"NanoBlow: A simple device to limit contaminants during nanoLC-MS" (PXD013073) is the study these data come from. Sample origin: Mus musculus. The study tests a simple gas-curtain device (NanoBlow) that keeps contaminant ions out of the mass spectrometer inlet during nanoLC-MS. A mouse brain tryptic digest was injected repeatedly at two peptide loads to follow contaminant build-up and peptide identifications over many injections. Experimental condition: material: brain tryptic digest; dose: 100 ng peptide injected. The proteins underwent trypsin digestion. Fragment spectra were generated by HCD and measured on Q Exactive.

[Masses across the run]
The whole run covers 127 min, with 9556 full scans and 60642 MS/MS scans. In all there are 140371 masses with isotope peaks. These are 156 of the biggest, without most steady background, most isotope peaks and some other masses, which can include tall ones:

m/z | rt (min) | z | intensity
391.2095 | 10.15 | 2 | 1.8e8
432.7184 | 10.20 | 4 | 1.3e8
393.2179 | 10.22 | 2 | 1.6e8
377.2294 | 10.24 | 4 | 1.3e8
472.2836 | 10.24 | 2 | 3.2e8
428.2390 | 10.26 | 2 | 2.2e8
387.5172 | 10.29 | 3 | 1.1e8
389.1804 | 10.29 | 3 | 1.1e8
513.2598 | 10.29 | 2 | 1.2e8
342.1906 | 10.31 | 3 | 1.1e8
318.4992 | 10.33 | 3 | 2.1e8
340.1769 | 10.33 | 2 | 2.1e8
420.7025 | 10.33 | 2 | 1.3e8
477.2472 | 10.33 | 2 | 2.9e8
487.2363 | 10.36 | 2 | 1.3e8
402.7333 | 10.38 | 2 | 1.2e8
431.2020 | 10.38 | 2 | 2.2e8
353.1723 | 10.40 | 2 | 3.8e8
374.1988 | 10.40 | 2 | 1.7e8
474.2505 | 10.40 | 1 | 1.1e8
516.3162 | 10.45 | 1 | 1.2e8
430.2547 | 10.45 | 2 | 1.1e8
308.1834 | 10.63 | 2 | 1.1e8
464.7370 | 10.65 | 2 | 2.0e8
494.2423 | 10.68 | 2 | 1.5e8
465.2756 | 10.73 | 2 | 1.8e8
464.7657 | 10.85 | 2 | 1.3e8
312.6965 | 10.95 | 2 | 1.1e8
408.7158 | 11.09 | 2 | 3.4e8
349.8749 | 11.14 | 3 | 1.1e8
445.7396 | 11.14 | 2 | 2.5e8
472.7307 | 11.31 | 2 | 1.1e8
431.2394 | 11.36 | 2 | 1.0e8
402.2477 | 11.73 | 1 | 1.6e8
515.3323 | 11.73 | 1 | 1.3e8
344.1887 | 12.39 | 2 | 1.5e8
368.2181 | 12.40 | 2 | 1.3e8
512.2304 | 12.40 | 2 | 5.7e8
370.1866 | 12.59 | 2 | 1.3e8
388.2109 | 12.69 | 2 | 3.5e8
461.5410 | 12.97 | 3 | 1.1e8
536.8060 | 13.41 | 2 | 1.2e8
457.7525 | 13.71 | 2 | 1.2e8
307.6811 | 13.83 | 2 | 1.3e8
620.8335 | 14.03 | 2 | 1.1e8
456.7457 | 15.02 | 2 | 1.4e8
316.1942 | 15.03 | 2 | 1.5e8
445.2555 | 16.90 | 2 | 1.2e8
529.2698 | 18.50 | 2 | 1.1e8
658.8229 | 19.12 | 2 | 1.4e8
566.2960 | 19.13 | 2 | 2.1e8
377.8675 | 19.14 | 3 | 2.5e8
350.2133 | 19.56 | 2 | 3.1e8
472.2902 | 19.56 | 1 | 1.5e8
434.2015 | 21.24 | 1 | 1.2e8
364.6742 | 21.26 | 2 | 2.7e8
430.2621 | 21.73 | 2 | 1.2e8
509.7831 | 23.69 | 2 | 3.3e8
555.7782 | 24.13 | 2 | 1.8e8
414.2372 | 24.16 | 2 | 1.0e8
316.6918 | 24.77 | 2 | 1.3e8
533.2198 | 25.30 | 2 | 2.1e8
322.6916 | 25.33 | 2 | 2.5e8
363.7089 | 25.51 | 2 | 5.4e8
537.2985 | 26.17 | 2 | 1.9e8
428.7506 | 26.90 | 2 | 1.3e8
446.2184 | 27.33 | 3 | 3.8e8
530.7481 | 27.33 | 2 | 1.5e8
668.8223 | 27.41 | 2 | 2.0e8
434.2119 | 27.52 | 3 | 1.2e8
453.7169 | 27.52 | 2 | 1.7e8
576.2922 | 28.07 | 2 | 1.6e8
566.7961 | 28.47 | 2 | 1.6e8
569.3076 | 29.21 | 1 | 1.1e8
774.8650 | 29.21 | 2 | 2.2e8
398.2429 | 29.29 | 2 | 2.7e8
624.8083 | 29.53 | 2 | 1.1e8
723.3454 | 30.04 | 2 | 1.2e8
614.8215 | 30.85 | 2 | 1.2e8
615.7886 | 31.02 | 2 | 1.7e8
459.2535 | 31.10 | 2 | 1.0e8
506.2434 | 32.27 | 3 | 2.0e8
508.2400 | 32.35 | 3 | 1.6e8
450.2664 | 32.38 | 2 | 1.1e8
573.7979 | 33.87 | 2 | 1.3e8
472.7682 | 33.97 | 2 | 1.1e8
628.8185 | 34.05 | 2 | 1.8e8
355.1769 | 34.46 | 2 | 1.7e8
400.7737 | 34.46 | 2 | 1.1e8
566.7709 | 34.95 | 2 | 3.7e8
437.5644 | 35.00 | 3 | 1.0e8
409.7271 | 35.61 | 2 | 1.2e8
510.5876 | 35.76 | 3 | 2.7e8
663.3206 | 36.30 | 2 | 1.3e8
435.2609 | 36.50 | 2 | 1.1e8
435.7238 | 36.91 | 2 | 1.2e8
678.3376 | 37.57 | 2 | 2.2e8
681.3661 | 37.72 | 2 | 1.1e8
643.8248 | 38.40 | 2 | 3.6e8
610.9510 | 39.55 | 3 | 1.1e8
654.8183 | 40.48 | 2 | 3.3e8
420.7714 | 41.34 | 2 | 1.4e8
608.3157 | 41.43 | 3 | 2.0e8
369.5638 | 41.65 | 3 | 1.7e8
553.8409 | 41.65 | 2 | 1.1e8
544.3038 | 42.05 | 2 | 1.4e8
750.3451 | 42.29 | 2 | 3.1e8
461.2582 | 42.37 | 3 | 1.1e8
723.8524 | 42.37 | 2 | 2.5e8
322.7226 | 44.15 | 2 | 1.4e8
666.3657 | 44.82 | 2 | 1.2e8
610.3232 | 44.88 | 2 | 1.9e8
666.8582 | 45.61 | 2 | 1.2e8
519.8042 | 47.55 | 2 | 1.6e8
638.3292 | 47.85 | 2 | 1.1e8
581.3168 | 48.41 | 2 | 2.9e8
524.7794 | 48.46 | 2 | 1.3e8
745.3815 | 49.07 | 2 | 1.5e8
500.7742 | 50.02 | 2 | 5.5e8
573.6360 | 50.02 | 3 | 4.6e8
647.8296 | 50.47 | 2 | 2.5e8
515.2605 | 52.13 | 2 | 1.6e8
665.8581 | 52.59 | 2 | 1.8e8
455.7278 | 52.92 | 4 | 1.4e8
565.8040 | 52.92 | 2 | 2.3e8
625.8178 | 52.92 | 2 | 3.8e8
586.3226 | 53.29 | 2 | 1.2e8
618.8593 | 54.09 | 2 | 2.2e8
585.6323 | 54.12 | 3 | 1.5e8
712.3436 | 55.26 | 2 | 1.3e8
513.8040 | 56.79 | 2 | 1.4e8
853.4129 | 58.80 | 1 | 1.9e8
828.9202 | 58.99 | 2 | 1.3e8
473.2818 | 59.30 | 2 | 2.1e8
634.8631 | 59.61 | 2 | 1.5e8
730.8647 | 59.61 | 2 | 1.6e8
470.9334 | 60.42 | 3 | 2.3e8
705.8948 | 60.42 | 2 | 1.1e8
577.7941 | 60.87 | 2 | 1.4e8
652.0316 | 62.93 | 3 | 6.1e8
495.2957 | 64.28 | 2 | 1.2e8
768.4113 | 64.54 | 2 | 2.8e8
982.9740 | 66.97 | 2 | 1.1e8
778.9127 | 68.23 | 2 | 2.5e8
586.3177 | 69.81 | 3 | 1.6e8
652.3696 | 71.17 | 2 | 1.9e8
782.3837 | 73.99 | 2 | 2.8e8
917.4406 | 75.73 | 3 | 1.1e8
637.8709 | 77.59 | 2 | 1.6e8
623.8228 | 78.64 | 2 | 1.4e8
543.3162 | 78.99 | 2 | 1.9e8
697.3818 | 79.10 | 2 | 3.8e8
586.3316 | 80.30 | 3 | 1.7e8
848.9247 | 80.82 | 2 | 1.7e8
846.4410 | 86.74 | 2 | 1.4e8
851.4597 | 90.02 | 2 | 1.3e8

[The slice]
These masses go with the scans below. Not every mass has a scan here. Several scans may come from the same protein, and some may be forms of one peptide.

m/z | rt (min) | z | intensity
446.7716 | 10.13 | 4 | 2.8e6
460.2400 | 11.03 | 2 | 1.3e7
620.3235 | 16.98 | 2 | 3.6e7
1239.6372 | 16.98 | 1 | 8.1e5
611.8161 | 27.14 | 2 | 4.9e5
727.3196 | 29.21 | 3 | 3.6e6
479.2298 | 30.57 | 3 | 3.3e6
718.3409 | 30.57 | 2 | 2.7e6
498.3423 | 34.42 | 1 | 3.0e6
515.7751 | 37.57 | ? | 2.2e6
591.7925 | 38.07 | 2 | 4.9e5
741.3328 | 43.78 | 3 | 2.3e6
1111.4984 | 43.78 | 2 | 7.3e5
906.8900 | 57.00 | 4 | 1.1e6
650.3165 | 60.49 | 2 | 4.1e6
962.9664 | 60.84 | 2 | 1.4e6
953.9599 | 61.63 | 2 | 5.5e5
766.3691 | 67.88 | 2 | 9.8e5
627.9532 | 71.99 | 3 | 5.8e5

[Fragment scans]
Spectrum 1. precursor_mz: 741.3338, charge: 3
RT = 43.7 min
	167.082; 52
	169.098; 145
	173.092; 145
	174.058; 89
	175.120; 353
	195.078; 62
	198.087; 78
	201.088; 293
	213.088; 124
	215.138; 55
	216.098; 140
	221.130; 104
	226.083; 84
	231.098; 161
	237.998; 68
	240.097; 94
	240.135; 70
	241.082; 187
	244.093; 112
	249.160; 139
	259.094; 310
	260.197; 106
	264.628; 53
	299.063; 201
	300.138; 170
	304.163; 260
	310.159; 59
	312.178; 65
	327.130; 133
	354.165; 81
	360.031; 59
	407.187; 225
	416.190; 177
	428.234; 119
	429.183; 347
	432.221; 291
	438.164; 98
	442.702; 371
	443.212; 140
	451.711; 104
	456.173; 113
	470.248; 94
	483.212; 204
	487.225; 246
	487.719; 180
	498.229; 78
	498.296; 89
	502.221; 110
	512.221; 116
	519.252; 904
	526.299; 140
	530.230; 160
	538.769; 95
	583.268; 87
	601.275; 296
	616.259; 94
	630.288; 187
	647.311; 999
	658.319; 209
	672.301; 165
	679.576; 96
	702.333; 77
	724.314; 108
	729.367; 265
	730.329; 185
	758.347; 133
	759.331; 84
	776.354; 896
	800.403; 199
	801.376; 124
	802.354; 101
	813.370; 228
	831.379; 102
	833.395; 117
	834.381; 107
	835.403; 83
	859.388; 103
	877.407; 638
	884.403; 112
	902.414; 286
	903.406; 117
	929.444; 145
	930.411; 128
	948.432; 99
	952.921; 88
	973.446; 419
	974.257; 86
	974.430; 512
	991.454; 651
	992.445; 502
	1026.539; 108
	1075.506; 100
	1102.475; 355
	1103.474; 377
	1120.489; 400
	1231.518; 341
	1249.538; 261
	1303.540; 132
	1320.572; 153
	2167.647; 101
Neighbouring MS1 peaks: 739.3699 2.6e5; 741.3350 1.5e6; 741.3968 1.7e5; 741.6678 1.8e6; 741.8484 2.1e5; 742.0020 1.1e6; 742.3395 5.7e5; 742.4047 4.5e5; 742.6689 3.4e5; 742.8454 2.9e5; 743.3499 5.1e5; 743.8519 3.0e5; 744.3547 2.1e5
Rank 1: [Acetyl]-MKPAMETAAEENTEQSQER
Posterior probability: 0.99
Identified fragments: 169.098 PA internal, 173.092 TA internal, 174.058 b1, 175.120 y1, 198.087 NT-H2O internal, 201.088 AE internal, 213.088 ET-H2O internal, 216.098 NT internal, 226.083 EN-H2O internal, 231.098 ET internal, 241.082 EE-H2O internal, 244.093 EN internal, 259.094 EE internal, 300.138 PAM internal, 304.163 y2, 407.187 b7-H2O++, 416.190 b7++, 428.234 KPAM internal, 429.183 PAME internal, 432.221 y3, 442.702 b8-H2O++, 451.711 b8++, 470.248 b4, 487.225 b9++, 487.719 y8-NH3++, 502.221 y4-NH3, 519.252 y4, 530.230 PAMET internal, 583.268 b5-H2O, 601.275 b5, 616.259 b11++, 630.288 y5-NH3, 647.311 y5, 702.333 a6, 730.329 b6, 758.347 y6-H2O, 759.331 y6-NH3, 776.354 y6, 802.354 y14-H2O++, 813.370 b7-H2O, 831.379 b7, 859.388 y7-H2O, 877.407 y7, 884.403 b8-H2O, 902.414 b8, 973.446 b9, 974.430 y8-NH3, 991.454 y8, 1102.475 b10, 1103.474 y9-NH3, 1120.489 y9, 1231.518 b11, 1249.538 y10, 1303.540 y11-NH3, 1320.572 y11

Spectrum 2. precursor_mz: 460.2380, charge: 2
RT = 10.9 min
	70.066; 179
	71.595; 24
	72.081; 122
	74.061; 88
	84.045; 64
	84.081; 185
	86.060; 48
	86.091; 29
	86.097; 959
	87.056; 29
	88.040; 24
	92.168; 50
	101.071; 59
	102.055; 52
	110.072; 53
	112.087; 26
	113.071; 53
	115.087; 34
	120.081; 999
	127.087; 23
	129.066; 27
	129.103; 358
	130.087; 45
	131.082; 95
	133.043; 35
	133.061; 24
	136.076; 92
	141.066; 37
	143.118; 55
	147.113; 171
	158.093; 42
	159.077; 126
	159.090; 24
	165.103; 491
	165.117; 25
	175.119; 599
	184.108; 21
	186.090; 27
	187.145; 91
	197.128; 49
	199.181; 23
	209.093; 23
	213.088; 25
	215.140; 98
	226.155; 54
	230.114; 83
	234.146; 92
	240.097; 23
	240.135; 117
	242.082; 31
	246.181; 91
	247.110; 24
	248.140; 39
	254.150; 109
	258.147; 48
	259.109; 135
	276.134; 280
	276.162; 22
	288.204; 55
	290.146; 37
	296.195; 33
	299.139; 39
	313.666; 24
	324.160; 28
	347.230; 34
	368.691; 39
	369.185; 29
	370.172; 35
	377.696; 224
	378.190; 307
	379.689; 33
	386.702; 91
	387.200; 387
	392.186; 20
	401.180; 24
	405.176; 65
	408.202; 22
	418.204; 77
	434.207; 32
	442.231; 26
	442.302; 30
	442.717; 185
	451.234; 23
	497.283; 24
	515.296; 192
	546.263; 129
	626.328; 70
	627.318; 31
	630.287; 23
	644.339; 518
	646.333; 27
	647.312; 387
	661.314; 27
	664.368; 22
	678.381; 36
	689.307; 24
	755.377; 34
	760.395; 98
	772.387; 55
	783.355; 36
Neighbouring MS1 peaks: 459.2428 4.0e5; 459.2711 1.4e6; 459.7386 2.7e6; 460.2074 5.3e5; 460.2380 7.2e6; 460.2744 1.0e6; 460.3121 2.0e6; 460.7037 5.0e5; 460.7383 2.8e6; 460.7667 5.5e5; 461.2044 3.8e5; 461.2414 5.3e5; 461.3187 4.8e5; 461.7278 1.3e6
Rank 1: FQEKPDR
Posterior probability: 0.99
Identified fragments: 70.066 imm. P, 84.045 imm. E-H2O, 84.081 imm. K-NH3, 88.040 imm. D, 101.071 imm. Q, 102.055 imm. E, 112.087 imm. R-NH3, 120.081 imm. F, 158.093 y1-NH3, 175.119 y1, 213.088 PD internal, 226.155 KP internal, 248.140 a2, 258.147 y4++, 259.109 b2-NH3, 276.134 b2, 290.146 y2, 313.666 y5-H2O++, 369.185 y3-H2O, 370.172 y3-NH3, 377.696 y6-H2O++, 378.190 y6-NH3++, 386.702 y6++, 387.200 y3, 405.176 b3, 451.234 p-H2O++, 497.283 y4-H2O, 515.296 y4, 626.328 y5-H2O, 627.318 y5-NH3, 644.339 y5, 755.377 y6-NH3, 772.387 y6

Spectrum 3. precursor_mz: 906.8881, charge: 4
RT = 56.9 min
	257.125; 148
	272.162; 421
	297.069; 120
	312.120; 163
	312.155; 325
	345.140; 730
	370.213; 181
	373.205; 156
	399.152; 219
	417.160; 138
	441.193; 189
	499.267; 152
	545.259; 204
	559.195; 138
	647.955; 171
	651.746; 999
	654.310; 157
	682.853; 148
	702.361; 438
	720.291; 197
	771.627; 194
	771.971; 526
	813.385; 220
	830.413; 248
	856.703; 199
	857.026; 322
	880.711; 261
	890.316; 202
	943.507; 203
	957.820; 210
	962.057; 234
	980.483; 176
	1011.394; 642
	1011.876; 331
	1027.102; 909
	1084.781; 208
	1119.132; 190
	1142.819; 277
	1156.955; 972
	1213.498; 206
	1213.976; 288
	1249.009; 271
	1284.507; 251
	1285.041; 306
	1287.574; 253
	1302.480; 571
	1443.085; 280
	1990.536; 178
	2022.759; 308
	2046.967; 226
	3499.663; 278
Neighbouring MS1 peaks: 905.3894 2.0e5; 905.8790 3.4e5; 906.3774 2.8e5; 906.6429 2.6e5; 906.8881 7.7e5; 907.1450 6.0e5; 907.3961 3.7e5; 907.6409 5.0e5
Rank 1: TVATGDPVDEAAALPGHPQDTYDPEADHEC[Carbamidomethyl]C[Carbamidomethyl]ER isolated at M+1
Posterior probability: 0.85
Identified fragments: 272.162 b3, 312.155 DPV internal, 345.140 QDT internal, 373.205 b4, 545.259 b6, 651.746 y10++, 720.291 y17+++, 771.627 y19+++, 856.703 y22+++, 890.316 y6, 1011.394 y16++, 1027.102 y27+++, 1156.955 y19++, 1213.498 y20++, 1249.009 y21++, 1284.507 y22++, 1302.480 y10

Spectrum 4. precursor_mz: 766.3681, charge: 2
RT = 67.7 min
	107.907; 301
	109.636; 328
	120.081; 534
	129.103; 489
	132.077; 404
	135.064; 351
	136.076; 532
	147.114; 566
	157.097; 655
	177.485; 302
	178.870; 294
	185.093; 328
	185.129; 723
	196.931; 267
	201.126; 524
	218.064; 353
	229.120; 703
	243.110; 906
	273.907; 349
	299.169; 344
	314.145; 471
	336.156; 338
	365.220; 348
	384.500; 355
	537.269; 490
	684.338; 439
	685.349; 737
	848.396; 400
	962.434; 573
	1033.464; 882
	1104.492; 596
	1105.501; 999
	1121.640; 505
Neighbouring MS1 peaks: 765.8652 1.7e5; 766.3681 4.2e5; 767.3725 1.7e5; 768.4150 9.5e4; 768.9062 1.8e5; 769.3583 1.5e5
Rank 1: no confident match

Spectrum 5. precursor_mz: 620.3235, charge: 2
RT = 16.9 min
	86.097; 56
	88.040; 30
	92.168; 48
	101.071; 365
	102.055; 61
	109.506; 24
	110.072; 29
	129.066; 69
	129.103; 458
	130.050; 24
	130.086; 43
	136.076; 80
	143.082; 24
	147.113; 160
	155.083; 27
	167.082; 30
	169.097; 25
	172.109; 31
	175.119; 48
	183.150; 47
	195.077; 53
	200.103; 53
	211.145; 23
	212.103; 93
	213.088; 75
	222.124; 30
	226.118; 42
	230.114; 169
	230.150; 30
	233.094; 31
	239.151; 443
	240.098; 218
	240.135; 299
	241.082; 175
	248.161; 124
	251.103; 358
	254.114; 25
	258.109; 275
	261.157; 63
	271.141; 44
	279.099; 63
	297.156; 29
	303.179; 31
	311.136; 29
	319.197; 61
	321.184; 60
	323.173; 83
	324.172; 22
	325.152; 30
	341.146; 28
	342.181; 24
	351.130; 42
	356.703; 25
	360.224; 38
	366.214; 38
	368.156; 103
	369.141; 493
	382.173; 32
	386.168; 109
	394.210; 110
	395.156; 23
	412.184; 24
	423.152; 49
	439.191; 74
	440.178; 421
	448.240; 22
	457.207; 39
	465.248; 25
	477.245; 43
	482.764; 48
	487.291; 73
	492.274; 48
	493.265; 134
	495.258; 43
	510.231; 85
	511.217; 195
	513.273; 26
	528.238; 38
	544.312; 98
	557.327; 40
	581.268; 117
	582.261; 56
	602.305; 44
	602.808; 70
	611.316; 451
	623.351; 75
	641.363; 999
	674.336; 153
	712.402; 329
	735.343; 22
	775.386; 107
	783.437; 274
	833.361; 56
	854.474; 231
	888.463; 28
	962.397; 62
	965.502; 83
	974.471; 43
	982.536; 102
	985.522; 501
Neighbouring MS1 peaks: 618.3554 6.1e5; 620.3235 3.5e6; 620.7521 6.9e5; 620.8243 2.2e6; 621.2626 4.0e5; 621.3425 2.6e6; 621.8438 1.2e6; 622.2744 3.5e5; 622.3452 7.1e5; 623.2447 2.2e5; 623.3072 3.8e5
Rank 1: QEQAAAPGPAATK
Posterior probability: 0.99
Identified fragments: 101.071 a1, 102.055 imm. E, 129.103 y1-H2O, 130.086 y1-NH3, 143.082 AA internal, 147.113 y1, 155.083 PG internal, 169.097 AP internal, 172.109 QA-CO internal, 200.103 QA internal, 226.118 APG internal, 230.114 a2, 230.150 y2-H2O, 240.098 b2-H2O, 240.135 AAP internal, 241.082 b2-NH3, 248.161 y2, 258.109 b2, 271.141 QAA internal, 297.156 AAPG internal, 319.197 y3, 321.184 y7++, 323.173 APGP internal, 356.703 y8++, 368.156 b3-H2O, 369.141 b3-NH3, 386.168 b3, 394.210 PGPAA internal, 439.191 b4-H2O, 440.178 b4-NH3, 457.207 b4, 482.764 y11-H2O++, 487.291 y5, 495.258 PGPAAT internal, 510.231 b5-H2O, 511.217 b5-NH3, 528.238 b5, 544.312 y6, 581.268 b6-H2O, 611.316 p-H2O++, 623.351 y7-H2O, 641.363 y7, 712.402 y8, 735.343 b8-H2O, 783.437 y9, 854.474 y10, 965.502 y11-NH3, 974.471 b11-H2O, 982.536 y11

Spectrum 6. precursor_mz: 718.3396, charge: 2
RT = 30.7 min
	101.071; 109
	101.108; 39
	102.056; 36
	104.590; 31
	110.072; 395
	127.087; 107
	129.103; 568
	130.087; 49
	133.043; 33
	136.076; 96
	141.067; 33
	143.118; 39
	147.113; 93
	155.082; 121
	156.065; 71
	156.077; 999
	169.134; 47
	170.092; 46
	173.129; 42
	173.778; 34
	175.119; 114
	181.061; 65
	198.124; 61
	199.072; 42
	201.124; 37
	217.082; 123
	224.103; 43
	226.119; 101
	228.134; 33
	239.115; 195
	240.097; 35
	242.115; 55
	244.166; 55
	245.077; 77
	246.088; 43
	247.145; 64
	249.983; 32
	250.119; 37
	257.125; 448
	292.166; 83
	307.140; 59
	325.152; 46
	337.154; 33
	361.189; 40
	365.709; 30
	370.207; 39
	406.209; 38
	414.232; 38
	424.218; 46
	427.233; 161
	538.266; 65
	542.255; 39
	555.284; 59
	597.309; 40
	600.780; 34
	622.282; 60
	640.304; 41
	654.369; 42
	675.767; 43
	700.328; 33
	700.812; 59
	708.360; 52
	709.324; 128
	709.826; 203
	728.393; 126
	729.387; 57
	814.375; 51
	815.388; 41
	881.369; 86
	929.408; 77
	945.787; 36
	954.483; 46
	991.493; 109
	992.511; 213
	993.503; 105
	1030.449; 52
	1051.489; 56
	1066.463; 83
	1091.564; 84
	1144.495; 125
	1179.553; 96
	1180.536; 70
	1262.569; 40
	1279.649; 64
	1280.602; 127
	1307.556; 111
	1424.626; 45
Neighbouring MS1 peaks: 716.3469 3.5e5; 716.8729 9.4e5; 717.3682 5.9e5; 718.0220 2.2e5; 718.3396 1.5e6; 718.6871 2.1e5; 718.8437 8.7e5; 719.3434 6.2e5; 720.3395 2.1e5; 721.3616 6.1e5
Rank 1: KYNTDC[Carbamidomethyl]VQGLTH
Posterior probability: 0.99
Identified fragments: 101.071 imm. Q, 101.108 a1, 110.072 imm. H, 133.043 imm. C(cam), 136.076 imm. Y, 156.077 y1, 199.072 TD-H2O internal, 217.082 TD internal, 228.134 VQ internal, 239.115 y2-H2O, 257.125 y2, 292.166 b2, 370.207 y3, 406.209 b3, 427.233 y4, 538.266 y5-NH3, 555.284 y5, 622.282 b5, 654.369 y6, 709.324 p-H2O++, 709.826 p-NH3++, 814.375 y7, 881.369 b7, 929.408 y8, 1030.449 y9, 1066.463 b9, 1144.495 y10, 1179.553 b10, 1262.569 b11-H2O, 1280.602 b11, 1307.556 y11

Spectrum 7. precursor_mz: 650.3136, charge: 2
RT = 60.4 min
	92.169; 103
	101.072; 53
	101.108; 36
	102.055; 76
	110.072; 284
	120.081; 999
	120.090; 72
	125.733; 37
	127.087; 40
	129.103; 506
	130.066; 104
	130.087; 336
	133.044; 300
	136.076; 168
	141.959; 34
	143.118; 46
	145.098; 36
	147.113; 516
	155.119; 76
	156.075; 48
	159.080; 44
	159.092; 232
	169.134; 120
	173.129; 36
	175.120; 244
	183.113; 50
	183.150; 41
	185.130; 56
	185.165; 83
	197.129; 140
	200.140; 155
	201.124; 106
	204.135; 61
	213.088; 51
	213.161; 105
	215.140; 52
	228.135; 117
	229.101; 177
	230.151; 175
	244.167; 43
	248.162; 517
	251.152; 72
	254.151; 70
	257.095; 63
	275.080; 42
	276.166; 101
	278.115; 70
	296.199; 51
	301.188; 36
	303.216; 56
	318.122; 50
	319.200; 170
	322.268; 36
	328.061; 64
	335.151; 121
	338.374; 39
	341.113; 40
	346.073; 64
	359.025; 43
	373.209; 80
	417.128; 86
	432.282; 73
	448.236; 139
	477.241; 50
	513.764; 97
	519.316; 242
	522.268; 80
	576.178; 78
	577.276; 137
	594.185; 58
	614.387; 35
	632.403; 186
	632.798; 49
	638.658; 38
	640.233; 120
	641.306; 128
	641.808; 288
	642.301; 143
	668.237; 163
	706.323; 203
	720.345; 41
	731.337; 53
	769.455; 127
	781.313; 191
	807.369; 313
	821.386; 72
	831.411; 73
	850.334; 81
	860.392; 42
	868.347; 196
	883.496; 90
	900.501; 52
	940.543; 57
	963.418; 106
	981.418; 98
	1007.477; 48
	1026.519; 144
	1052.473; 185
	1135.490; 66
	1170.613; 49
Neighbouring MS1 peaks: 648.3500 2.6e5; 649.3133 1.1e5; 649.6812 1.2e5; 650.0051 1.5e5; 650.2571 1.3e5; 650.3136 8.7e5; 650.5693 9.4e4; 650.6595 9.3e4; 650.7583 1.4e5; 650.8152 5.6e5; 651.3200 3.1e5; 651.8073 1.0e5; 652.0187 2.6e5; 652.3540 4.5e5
Rank 1: no peptide assigned

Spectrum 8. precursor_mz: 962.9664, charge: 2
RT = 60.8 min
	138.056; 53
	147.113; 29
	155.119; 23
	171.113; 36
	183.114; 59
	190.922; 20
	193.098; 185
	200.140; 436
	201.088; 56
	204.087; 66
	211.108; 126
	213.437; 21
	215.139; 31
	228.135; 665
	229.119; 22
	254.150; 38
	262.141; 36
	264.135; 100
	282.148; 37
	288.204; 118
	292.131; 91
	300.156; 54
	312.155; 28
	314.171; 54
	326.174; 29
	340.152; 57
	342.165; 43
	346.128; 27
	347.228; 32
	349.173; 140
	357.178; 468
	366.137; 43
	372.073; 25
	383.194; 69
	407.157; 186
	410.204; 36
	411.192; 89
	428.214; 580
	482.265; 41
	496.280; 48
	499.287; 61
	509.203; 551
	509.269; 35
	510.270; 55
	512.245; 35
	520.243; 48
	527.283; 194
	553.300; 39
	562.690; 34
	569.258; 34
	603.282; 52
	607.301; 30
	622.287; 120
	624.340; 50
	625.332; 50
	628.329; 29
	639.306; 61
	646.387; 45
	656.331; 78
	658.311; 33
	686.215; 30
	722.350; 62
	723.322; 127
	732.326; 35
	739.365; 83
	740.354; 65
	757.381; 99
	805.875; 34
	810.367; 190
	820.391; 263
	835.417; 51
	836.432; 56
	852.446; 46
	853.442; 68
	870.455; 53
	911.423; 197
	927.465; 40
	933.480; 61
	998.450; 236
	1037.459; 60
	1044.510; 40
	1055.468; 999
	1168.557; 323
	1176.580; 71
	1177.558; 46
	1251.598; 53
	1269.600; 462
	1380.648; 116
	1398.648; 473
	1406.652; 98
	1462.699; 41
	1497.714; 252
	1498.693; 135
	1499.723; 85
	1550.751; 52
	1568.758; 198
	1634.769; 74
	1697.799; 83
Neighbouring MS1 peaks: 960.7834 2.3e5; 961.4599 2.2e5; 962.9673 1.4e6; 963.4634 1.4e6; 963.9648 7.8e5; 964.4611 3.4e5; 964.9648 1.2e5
Rank 1: NLEAVETLGSTSTIC[Carbamidomethyl]SDK
Posterior probability: 0.99
Identified fragments: 147.113 y1, 171.113 AV internal, 200.140 a2, 201.088 EA internal, 211.108 b2-NH3, 215.139 TL internal, 228.135 b2, 229.119 VE internal, 262.141 y2, 282.148 EAV-H2O internal, 300.156 EAV internal, 314.171 LEA internal, 340.152 b3-NH3, 349.173 y3, 357.178 b3, 410.204 b4-H2O, 411.192 b4-NH3, 428.214 b4, 499.287 a5, 509.203 y4, 509.269 b5-H2O, 527.283 b5, 622.287 y5, 628.329 a6, 639.306 b6-NH3, 656.331 b6, 739.365 b7-H2O, 740.354 b7-NH3, 757.381 b7, 810.367 y7, 852.446 b8-H2O, 870.455 b8, 911.423 y8, 998.450 y9, 1037.459 y10-H2O, 1055.468 y10, 1168.557 y11, 1251.598 y12-H2O, 1269.600 y12, 1380.648 y13-H2O, 1398.648 y13, 1497.714 y14, 1550.751 y15-H2O, 1568.758 y15, 1697.799 y16

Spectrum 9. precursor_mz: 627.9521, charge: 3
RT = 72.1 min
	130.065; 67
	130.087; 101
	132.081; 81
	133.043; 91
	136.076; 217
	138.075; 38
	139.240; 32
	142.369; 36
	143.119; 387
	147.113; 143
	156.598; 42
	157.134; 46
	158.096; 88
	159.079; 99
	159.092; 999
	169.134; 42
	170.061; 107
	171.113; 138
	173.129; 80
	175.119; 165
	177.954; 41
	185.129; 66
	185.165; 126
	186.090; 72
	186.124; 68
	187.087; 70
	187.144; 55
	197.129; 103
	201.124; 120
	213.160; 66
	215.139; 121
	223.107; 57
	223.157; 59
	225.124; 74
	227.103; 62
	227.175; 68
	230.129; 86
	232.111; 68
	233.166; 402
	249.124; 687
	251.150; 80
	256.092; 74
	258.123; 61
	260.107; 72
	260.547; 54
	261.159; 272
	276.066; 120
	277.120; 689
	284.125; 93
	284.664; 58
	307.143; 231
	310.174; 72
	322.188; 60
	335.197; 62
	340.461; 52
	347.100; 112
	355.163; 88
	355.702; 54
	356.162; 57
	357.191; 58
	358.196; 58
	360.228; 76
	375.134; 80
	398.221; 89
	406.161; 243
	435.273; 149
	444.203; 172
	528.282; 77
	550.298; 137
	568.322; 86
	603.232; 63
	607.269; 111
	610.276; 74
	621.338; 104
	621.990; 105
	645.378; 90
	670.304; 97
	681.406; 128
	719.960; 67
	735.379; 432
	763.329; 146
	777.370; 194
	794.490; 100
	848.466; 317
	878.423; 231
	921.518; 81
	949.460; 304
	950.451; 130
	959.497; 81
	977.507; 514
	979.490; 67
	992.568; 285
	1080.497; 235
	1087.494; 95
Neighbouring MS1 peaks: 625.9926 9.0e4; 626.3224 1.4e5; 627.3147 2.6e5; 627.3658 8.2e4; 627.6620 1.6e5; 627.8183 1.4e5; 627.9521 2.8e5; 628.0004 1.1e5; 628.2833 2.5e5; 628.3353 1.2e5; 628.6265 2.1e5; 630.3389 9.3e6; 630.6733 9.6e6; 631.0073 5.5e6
Rank 1: GLWADC[Carbamidomethyl]VMATGLYHC[Carbamidomethyl]K
Posterior probability: 0.99
Identified fragments: 130.087 y1-NH3, 133.043 imm. C(cam), 136.076 imm. Y, 143.119 a2, 147.113 y1, 159.092 imm. W, 171.113 b2, 307.143 y2, 347.100 ADC[Carbamidomethyl] internal, 357.191 b3, 375.134 DC[Carbamidomethyl]V internal, 444.203 y3, 607.269 y4, 670.304 y11++, 763.329 y13++, 777.370 y6, 878.423 y7, 949.460 y8, 1080.497 y9

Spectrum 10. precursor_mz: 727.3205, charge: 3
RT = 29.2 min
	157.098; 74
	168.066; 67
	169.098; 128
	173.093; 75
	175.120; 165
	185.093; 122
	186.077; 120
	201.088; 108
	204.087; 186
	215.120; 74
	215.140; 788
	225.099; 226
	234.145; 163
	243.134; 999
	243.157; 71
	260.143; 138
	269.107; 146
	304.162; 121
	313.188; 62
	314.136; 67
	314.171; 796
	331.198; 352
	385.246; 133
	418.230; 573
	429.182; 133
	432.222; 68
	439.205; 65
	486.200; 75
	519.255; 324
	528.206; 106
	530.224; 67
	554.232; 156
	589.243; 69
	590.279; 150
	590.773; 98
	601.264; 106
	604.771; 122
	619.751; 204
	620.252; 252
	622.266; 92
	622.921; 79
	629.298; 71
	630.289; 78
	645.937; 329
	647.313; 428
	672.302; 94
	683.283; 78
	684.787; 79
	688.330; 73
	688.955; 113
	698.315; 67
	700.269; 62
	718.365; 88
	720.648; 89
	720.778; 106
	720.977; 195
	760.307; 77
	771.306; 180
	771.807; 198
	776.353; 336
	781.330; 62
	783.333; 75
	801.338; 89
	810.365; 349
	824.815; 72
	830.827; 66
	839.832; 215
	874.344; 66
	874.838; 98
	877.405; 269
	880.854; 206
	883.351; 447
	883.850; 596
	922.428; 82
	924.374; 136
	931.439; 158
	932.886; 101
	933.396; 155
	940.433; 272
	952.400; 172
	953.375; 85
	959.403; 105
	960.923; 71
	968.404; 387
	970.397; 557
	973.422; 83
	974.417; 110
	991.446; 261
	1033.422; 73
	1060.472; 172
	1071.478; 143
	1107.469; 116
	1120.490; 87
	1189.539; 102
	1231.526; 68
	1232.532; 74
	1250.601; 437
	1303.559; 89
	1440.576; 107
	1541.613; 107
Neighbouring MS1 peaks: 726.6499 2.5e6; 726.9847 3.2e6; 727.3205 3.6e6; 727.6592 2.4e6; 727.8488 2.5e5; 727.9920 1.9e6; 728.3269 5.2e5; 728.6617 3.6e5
Relative to scan 1, this peptide measures about 42.04 Da lighter. Shared peaks include that scan's y2, y3, y4, y5, y6, y7, y8 and y9.
Rank 1: MKPAMETAAEENTEQSQER
Posterior probability: 0.90
Identified fragments: 175.120 y1, 260.143 b2, 304.162 y2, 432.222 y3, 439.205 y7++, 519.255 y4, 629.298 y5-H2O, 630.289 y5-NH3, 647.313 y5, 776.353 y6, 877.405 y7, 931.439 b9, 952.400 y17-NH3++, 960.923 y17++, 974.417 y8-NH3, 991.446 y8, 1060.472 b10, 1120.490 y9, 1189.539 b11, 1231.526 y10-H2O, 1232.532 y10-H2O 13C, 1303.559 b12

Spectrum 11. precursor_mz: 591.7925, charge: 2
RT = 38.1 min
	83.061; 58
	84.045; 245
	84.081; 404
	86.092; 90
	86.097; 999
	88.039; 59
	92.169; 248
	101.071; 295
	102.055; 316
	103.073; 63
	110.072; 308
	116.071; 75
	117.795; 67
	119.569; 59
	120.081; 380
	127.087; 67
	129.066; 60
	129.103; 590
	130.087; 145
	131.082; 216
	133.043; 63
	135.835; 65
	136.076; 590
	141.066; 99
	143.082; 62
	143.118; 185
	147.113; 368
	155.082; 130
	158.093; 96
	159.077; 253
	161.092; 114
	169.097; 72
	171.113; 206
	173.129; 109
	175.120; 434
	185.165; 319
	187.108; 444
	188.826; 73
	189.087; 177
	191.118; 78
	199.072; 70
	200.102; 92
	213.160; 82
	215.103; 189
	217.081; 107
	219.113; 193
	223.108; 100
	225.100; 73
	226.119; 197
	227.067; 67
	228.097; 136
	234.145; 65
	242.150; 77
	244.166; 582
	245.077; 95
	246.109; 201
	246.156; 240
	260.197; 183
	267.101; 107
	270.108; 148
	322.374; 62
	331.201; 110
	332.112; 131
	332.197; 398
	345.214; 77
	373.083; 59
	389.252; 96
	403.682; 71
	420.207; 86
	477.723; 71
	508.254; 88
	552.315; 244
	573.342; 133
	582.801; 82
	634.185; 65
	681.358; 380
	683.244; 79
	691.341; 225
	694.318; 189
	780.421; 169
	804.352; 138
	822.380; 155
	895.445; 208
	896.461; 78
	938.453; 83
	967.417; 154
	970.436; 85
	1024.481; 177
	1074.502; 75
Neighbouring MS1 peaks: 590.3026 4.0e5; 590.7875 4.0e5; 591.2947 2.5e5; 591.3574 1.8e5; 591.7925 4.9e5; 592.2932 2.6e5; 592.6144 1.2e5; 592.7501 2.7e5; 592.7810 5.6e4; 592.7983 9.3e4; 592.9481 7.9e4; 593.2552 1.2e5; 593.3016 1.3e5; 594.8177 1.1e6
Rank 1: ASEDVEYTLR
Posterior probability: 0.99
Identified fragments: 84.045 imm. E-H2O, 86.097 imm. L/I, 88.039 imm. D, 102.055 imm. E, 131.082 a2, 136.076 imm. Y, 141.066 b2-H2O, 158.093 y1-NH3, 159.077 b2, 175.120 y1, 270.108 b3-H2O, 332.112 SED internal, 389.252 y3, 552.315 y4, 681.358 y5, 780.421 y6, 895.445 y7

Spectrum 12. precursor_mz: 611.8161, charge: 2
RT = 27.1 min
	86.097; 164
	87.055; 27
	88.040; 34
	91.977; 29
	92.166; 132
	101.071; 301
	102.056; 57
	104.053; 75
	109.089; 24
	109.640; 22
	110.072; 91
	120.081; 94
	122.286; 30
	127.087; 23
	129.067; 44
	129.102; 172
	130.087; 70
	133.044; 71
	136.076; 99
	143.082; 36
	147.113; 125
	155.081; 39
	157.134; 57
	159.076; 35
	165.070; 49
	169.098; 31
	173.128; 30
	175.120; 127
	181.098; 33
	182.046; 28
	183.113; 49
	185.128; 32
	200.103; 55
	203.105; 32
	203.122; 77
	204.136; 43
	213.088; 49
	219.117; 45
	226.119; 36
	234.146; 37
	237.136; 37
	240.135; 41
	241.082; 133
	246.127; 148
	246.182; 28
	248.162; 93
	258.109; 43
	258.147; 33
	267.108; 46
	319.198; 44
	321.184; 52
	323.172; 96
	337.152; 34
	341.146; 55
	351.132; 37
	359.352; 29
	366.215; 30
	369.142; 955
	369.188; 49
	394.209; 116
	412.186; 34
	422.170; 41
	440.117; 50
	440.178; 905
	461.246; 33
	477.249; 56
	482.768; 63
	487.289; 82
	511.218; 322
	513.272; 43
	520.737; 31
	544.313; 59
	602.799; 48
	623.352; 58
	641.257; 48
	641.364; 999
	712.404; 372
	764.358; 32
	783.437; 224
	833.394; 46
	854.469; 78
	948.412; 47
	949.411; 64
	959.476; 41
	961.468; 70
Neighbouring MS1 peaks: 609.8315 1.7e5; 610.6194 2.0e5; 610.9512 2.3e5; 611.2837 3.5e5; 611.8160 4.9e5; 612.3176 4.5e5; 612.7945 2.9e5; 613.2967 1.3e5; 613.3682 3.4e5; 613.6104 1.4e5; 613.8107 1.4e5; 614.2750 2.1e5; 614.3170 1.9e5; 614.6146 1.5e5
Relative to scan 5, the neutral mass is about 17.01 Da lighter. The peaks in common include scan 5's y3, y5, y6, y7, y7++, y8, y9 and y10. Moved by the same mass: that scan's b5 to 511.218.
Rank 1: [Gln->pyro-Glu]-QEQAAAPGPAATK
Posterior probability: 0.99
Identified fragments: 101.071 imm. Q, 102.056 imm. E, 127.087 PG-CO internal, 129.102 y1-H2O, 130.087 y1-NH3, 143.082 AA internal, 147.113 y1, 155.081 PG internal, 169.098 AP internal, 200.103 QA internal, 213.088 a2, 226.119 APG internal, 240.135 AAP internal, 241.082 b2, 248.162 y2, 258.109 EQ internal, 319.198 y3, 321.184 y7++, 323.172 APGP internal, 341.146 a3, 351.132 b3-H2O, 369.142 b3, 394.209 PGPAA internal, 412.186 a4, 422.170 b4-H2O, 440.178 b4, 482.768 y11-H2O++, 487.289 y5, 511.218 b5, 544.313 y6, 602.799 p-H2O++, 623.352 y7-H2O, 641.364 y7, 712.404 y8, 783.437 y9, 833.394 b9, 854.469 y10

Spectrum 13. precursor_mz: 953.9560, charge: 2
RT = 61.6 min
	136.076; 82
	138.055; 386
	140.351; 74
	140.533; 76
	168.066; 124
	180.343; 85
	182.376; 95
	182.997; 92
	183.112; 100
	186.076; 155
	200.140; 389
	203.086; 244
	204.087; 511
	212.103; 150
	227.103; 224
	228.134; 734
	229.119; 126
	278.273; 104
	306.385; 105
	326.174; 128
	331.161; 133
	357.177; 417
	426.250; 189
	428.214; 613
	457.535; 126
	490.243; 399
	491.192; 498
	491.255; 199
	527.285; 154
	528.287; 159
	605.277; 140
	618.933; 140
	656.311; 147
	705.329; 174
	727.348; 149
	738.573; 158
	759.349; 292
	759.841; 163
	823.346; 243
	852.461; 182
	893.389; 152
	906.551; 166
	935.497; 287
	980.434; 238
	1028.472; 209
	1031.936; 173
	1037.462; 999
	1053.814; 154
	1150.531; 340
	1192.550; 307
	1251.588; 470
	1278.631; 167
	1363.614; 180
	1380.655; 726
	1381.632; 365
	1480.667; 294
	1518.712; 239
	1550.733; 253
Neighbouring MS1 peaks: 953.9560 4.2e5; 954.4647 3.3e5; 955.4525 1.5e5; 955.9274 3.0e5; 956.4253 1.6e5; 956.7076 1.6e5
Relative to scan 8, this peptide measures about 18.02 Da lighter. The peaks in common include that scan's b2, b3, b4 and b5. Moved by the same mass: that scan's y3 to 331.161, y4 to 491.192, y9 to 980.434, y10 to 1037.462, y11 to 1150.531.
Rank 1: NLEAVETLGSTSTIC[Carbamidomethyl]SD[Dehydrated]K
Posterior probability: 0.70
Not ruled out: NLEAVETLGSTSTIC[Carbamidomethyl]S[Dehydrated]DK 0.15
Identified fragments (first sequence): 200.140 a2, 227.103 y2-NH3, 228.134 b2, 229.119 VE internal, 331.161 y3, 357.177 b3, 428.214 b4, 491.192 y4, 527.285 b5, 705.329 y6, 980.434 y9, 1037.462 y10, 1150.531 y11, 1251.588 y12, 1363.614 y13-NH3, 1550.733 y15

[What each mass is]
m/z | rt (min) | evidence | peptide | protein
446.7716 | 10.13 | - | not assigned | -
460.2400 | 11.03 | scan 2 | FQEKPDR | Scrn1
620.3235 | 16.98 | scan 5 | QEQAAAPGPAATK | Cend1
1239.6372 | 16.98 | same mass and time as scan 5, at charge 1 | QEQAAAPGPAATK | Cend1
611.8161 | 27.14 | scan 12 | [Gln->pyro-Glu]-QEQAAAPGPAATK | Cend1
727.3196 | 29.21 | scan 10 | MKPAMETAAEENTEQSQER | Gpm6b
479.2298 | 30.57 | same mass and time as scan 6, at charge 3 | KYNTDC[Carbamidomethyl]VQGLTH | Atp1a3
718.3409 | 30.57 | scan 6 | KYNTDC[Carbamidomethyl]VQGLTH | Atp1a3
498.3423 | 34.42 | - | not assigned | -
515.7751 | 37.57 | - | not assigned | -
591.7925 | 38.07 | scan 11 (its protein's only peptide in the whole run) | ASEDVEYTLR | Slc2a13 (rests on one peptide)
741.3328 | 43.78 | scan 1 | [Acetyl]-MKPAMETAAEENTEQSQER | Gpm6b
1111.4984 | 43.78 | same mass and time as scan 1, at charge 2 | [Acetyl]-MKPAMETAAEENTEQSQER | Gpm6b
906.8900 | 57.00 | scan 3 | TVATGDPVDEAAALPGHPQDTYDPEADHEC[Carbamidomethyl]C[Carbamidomethyl]ER isolated at M+1 | Kcna2
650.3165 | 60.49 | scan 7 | not assigned | -
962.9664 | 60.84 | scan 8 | NLEAVETLGSTSTIC[Carbamidomethyl]SDK | Atp1a3 (or a close relative)
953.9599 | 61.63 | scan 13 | NLEAVETLGSTSTIC[Carbamidomethyl]SD[Dehydrated]K (site uncertain) | Atp1a3 (or a close relative)
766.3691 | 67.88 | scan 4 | not assigned | -
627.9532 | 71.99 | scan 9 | GLWADC[Carbamidomethyl]VMATGLYHC[Carbamidomethyl]K | Cldn11

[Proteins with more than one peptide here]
- Scans 6, 8 and 13: 2 peptides of Sodium/potassium-transporting ATPase subunit alpha-3 (Atp1a3, Q6PIC6). These scans cover residues 44-55 and 350-367 of its 1013 residues. 1 of the peptides could also come from a close relative.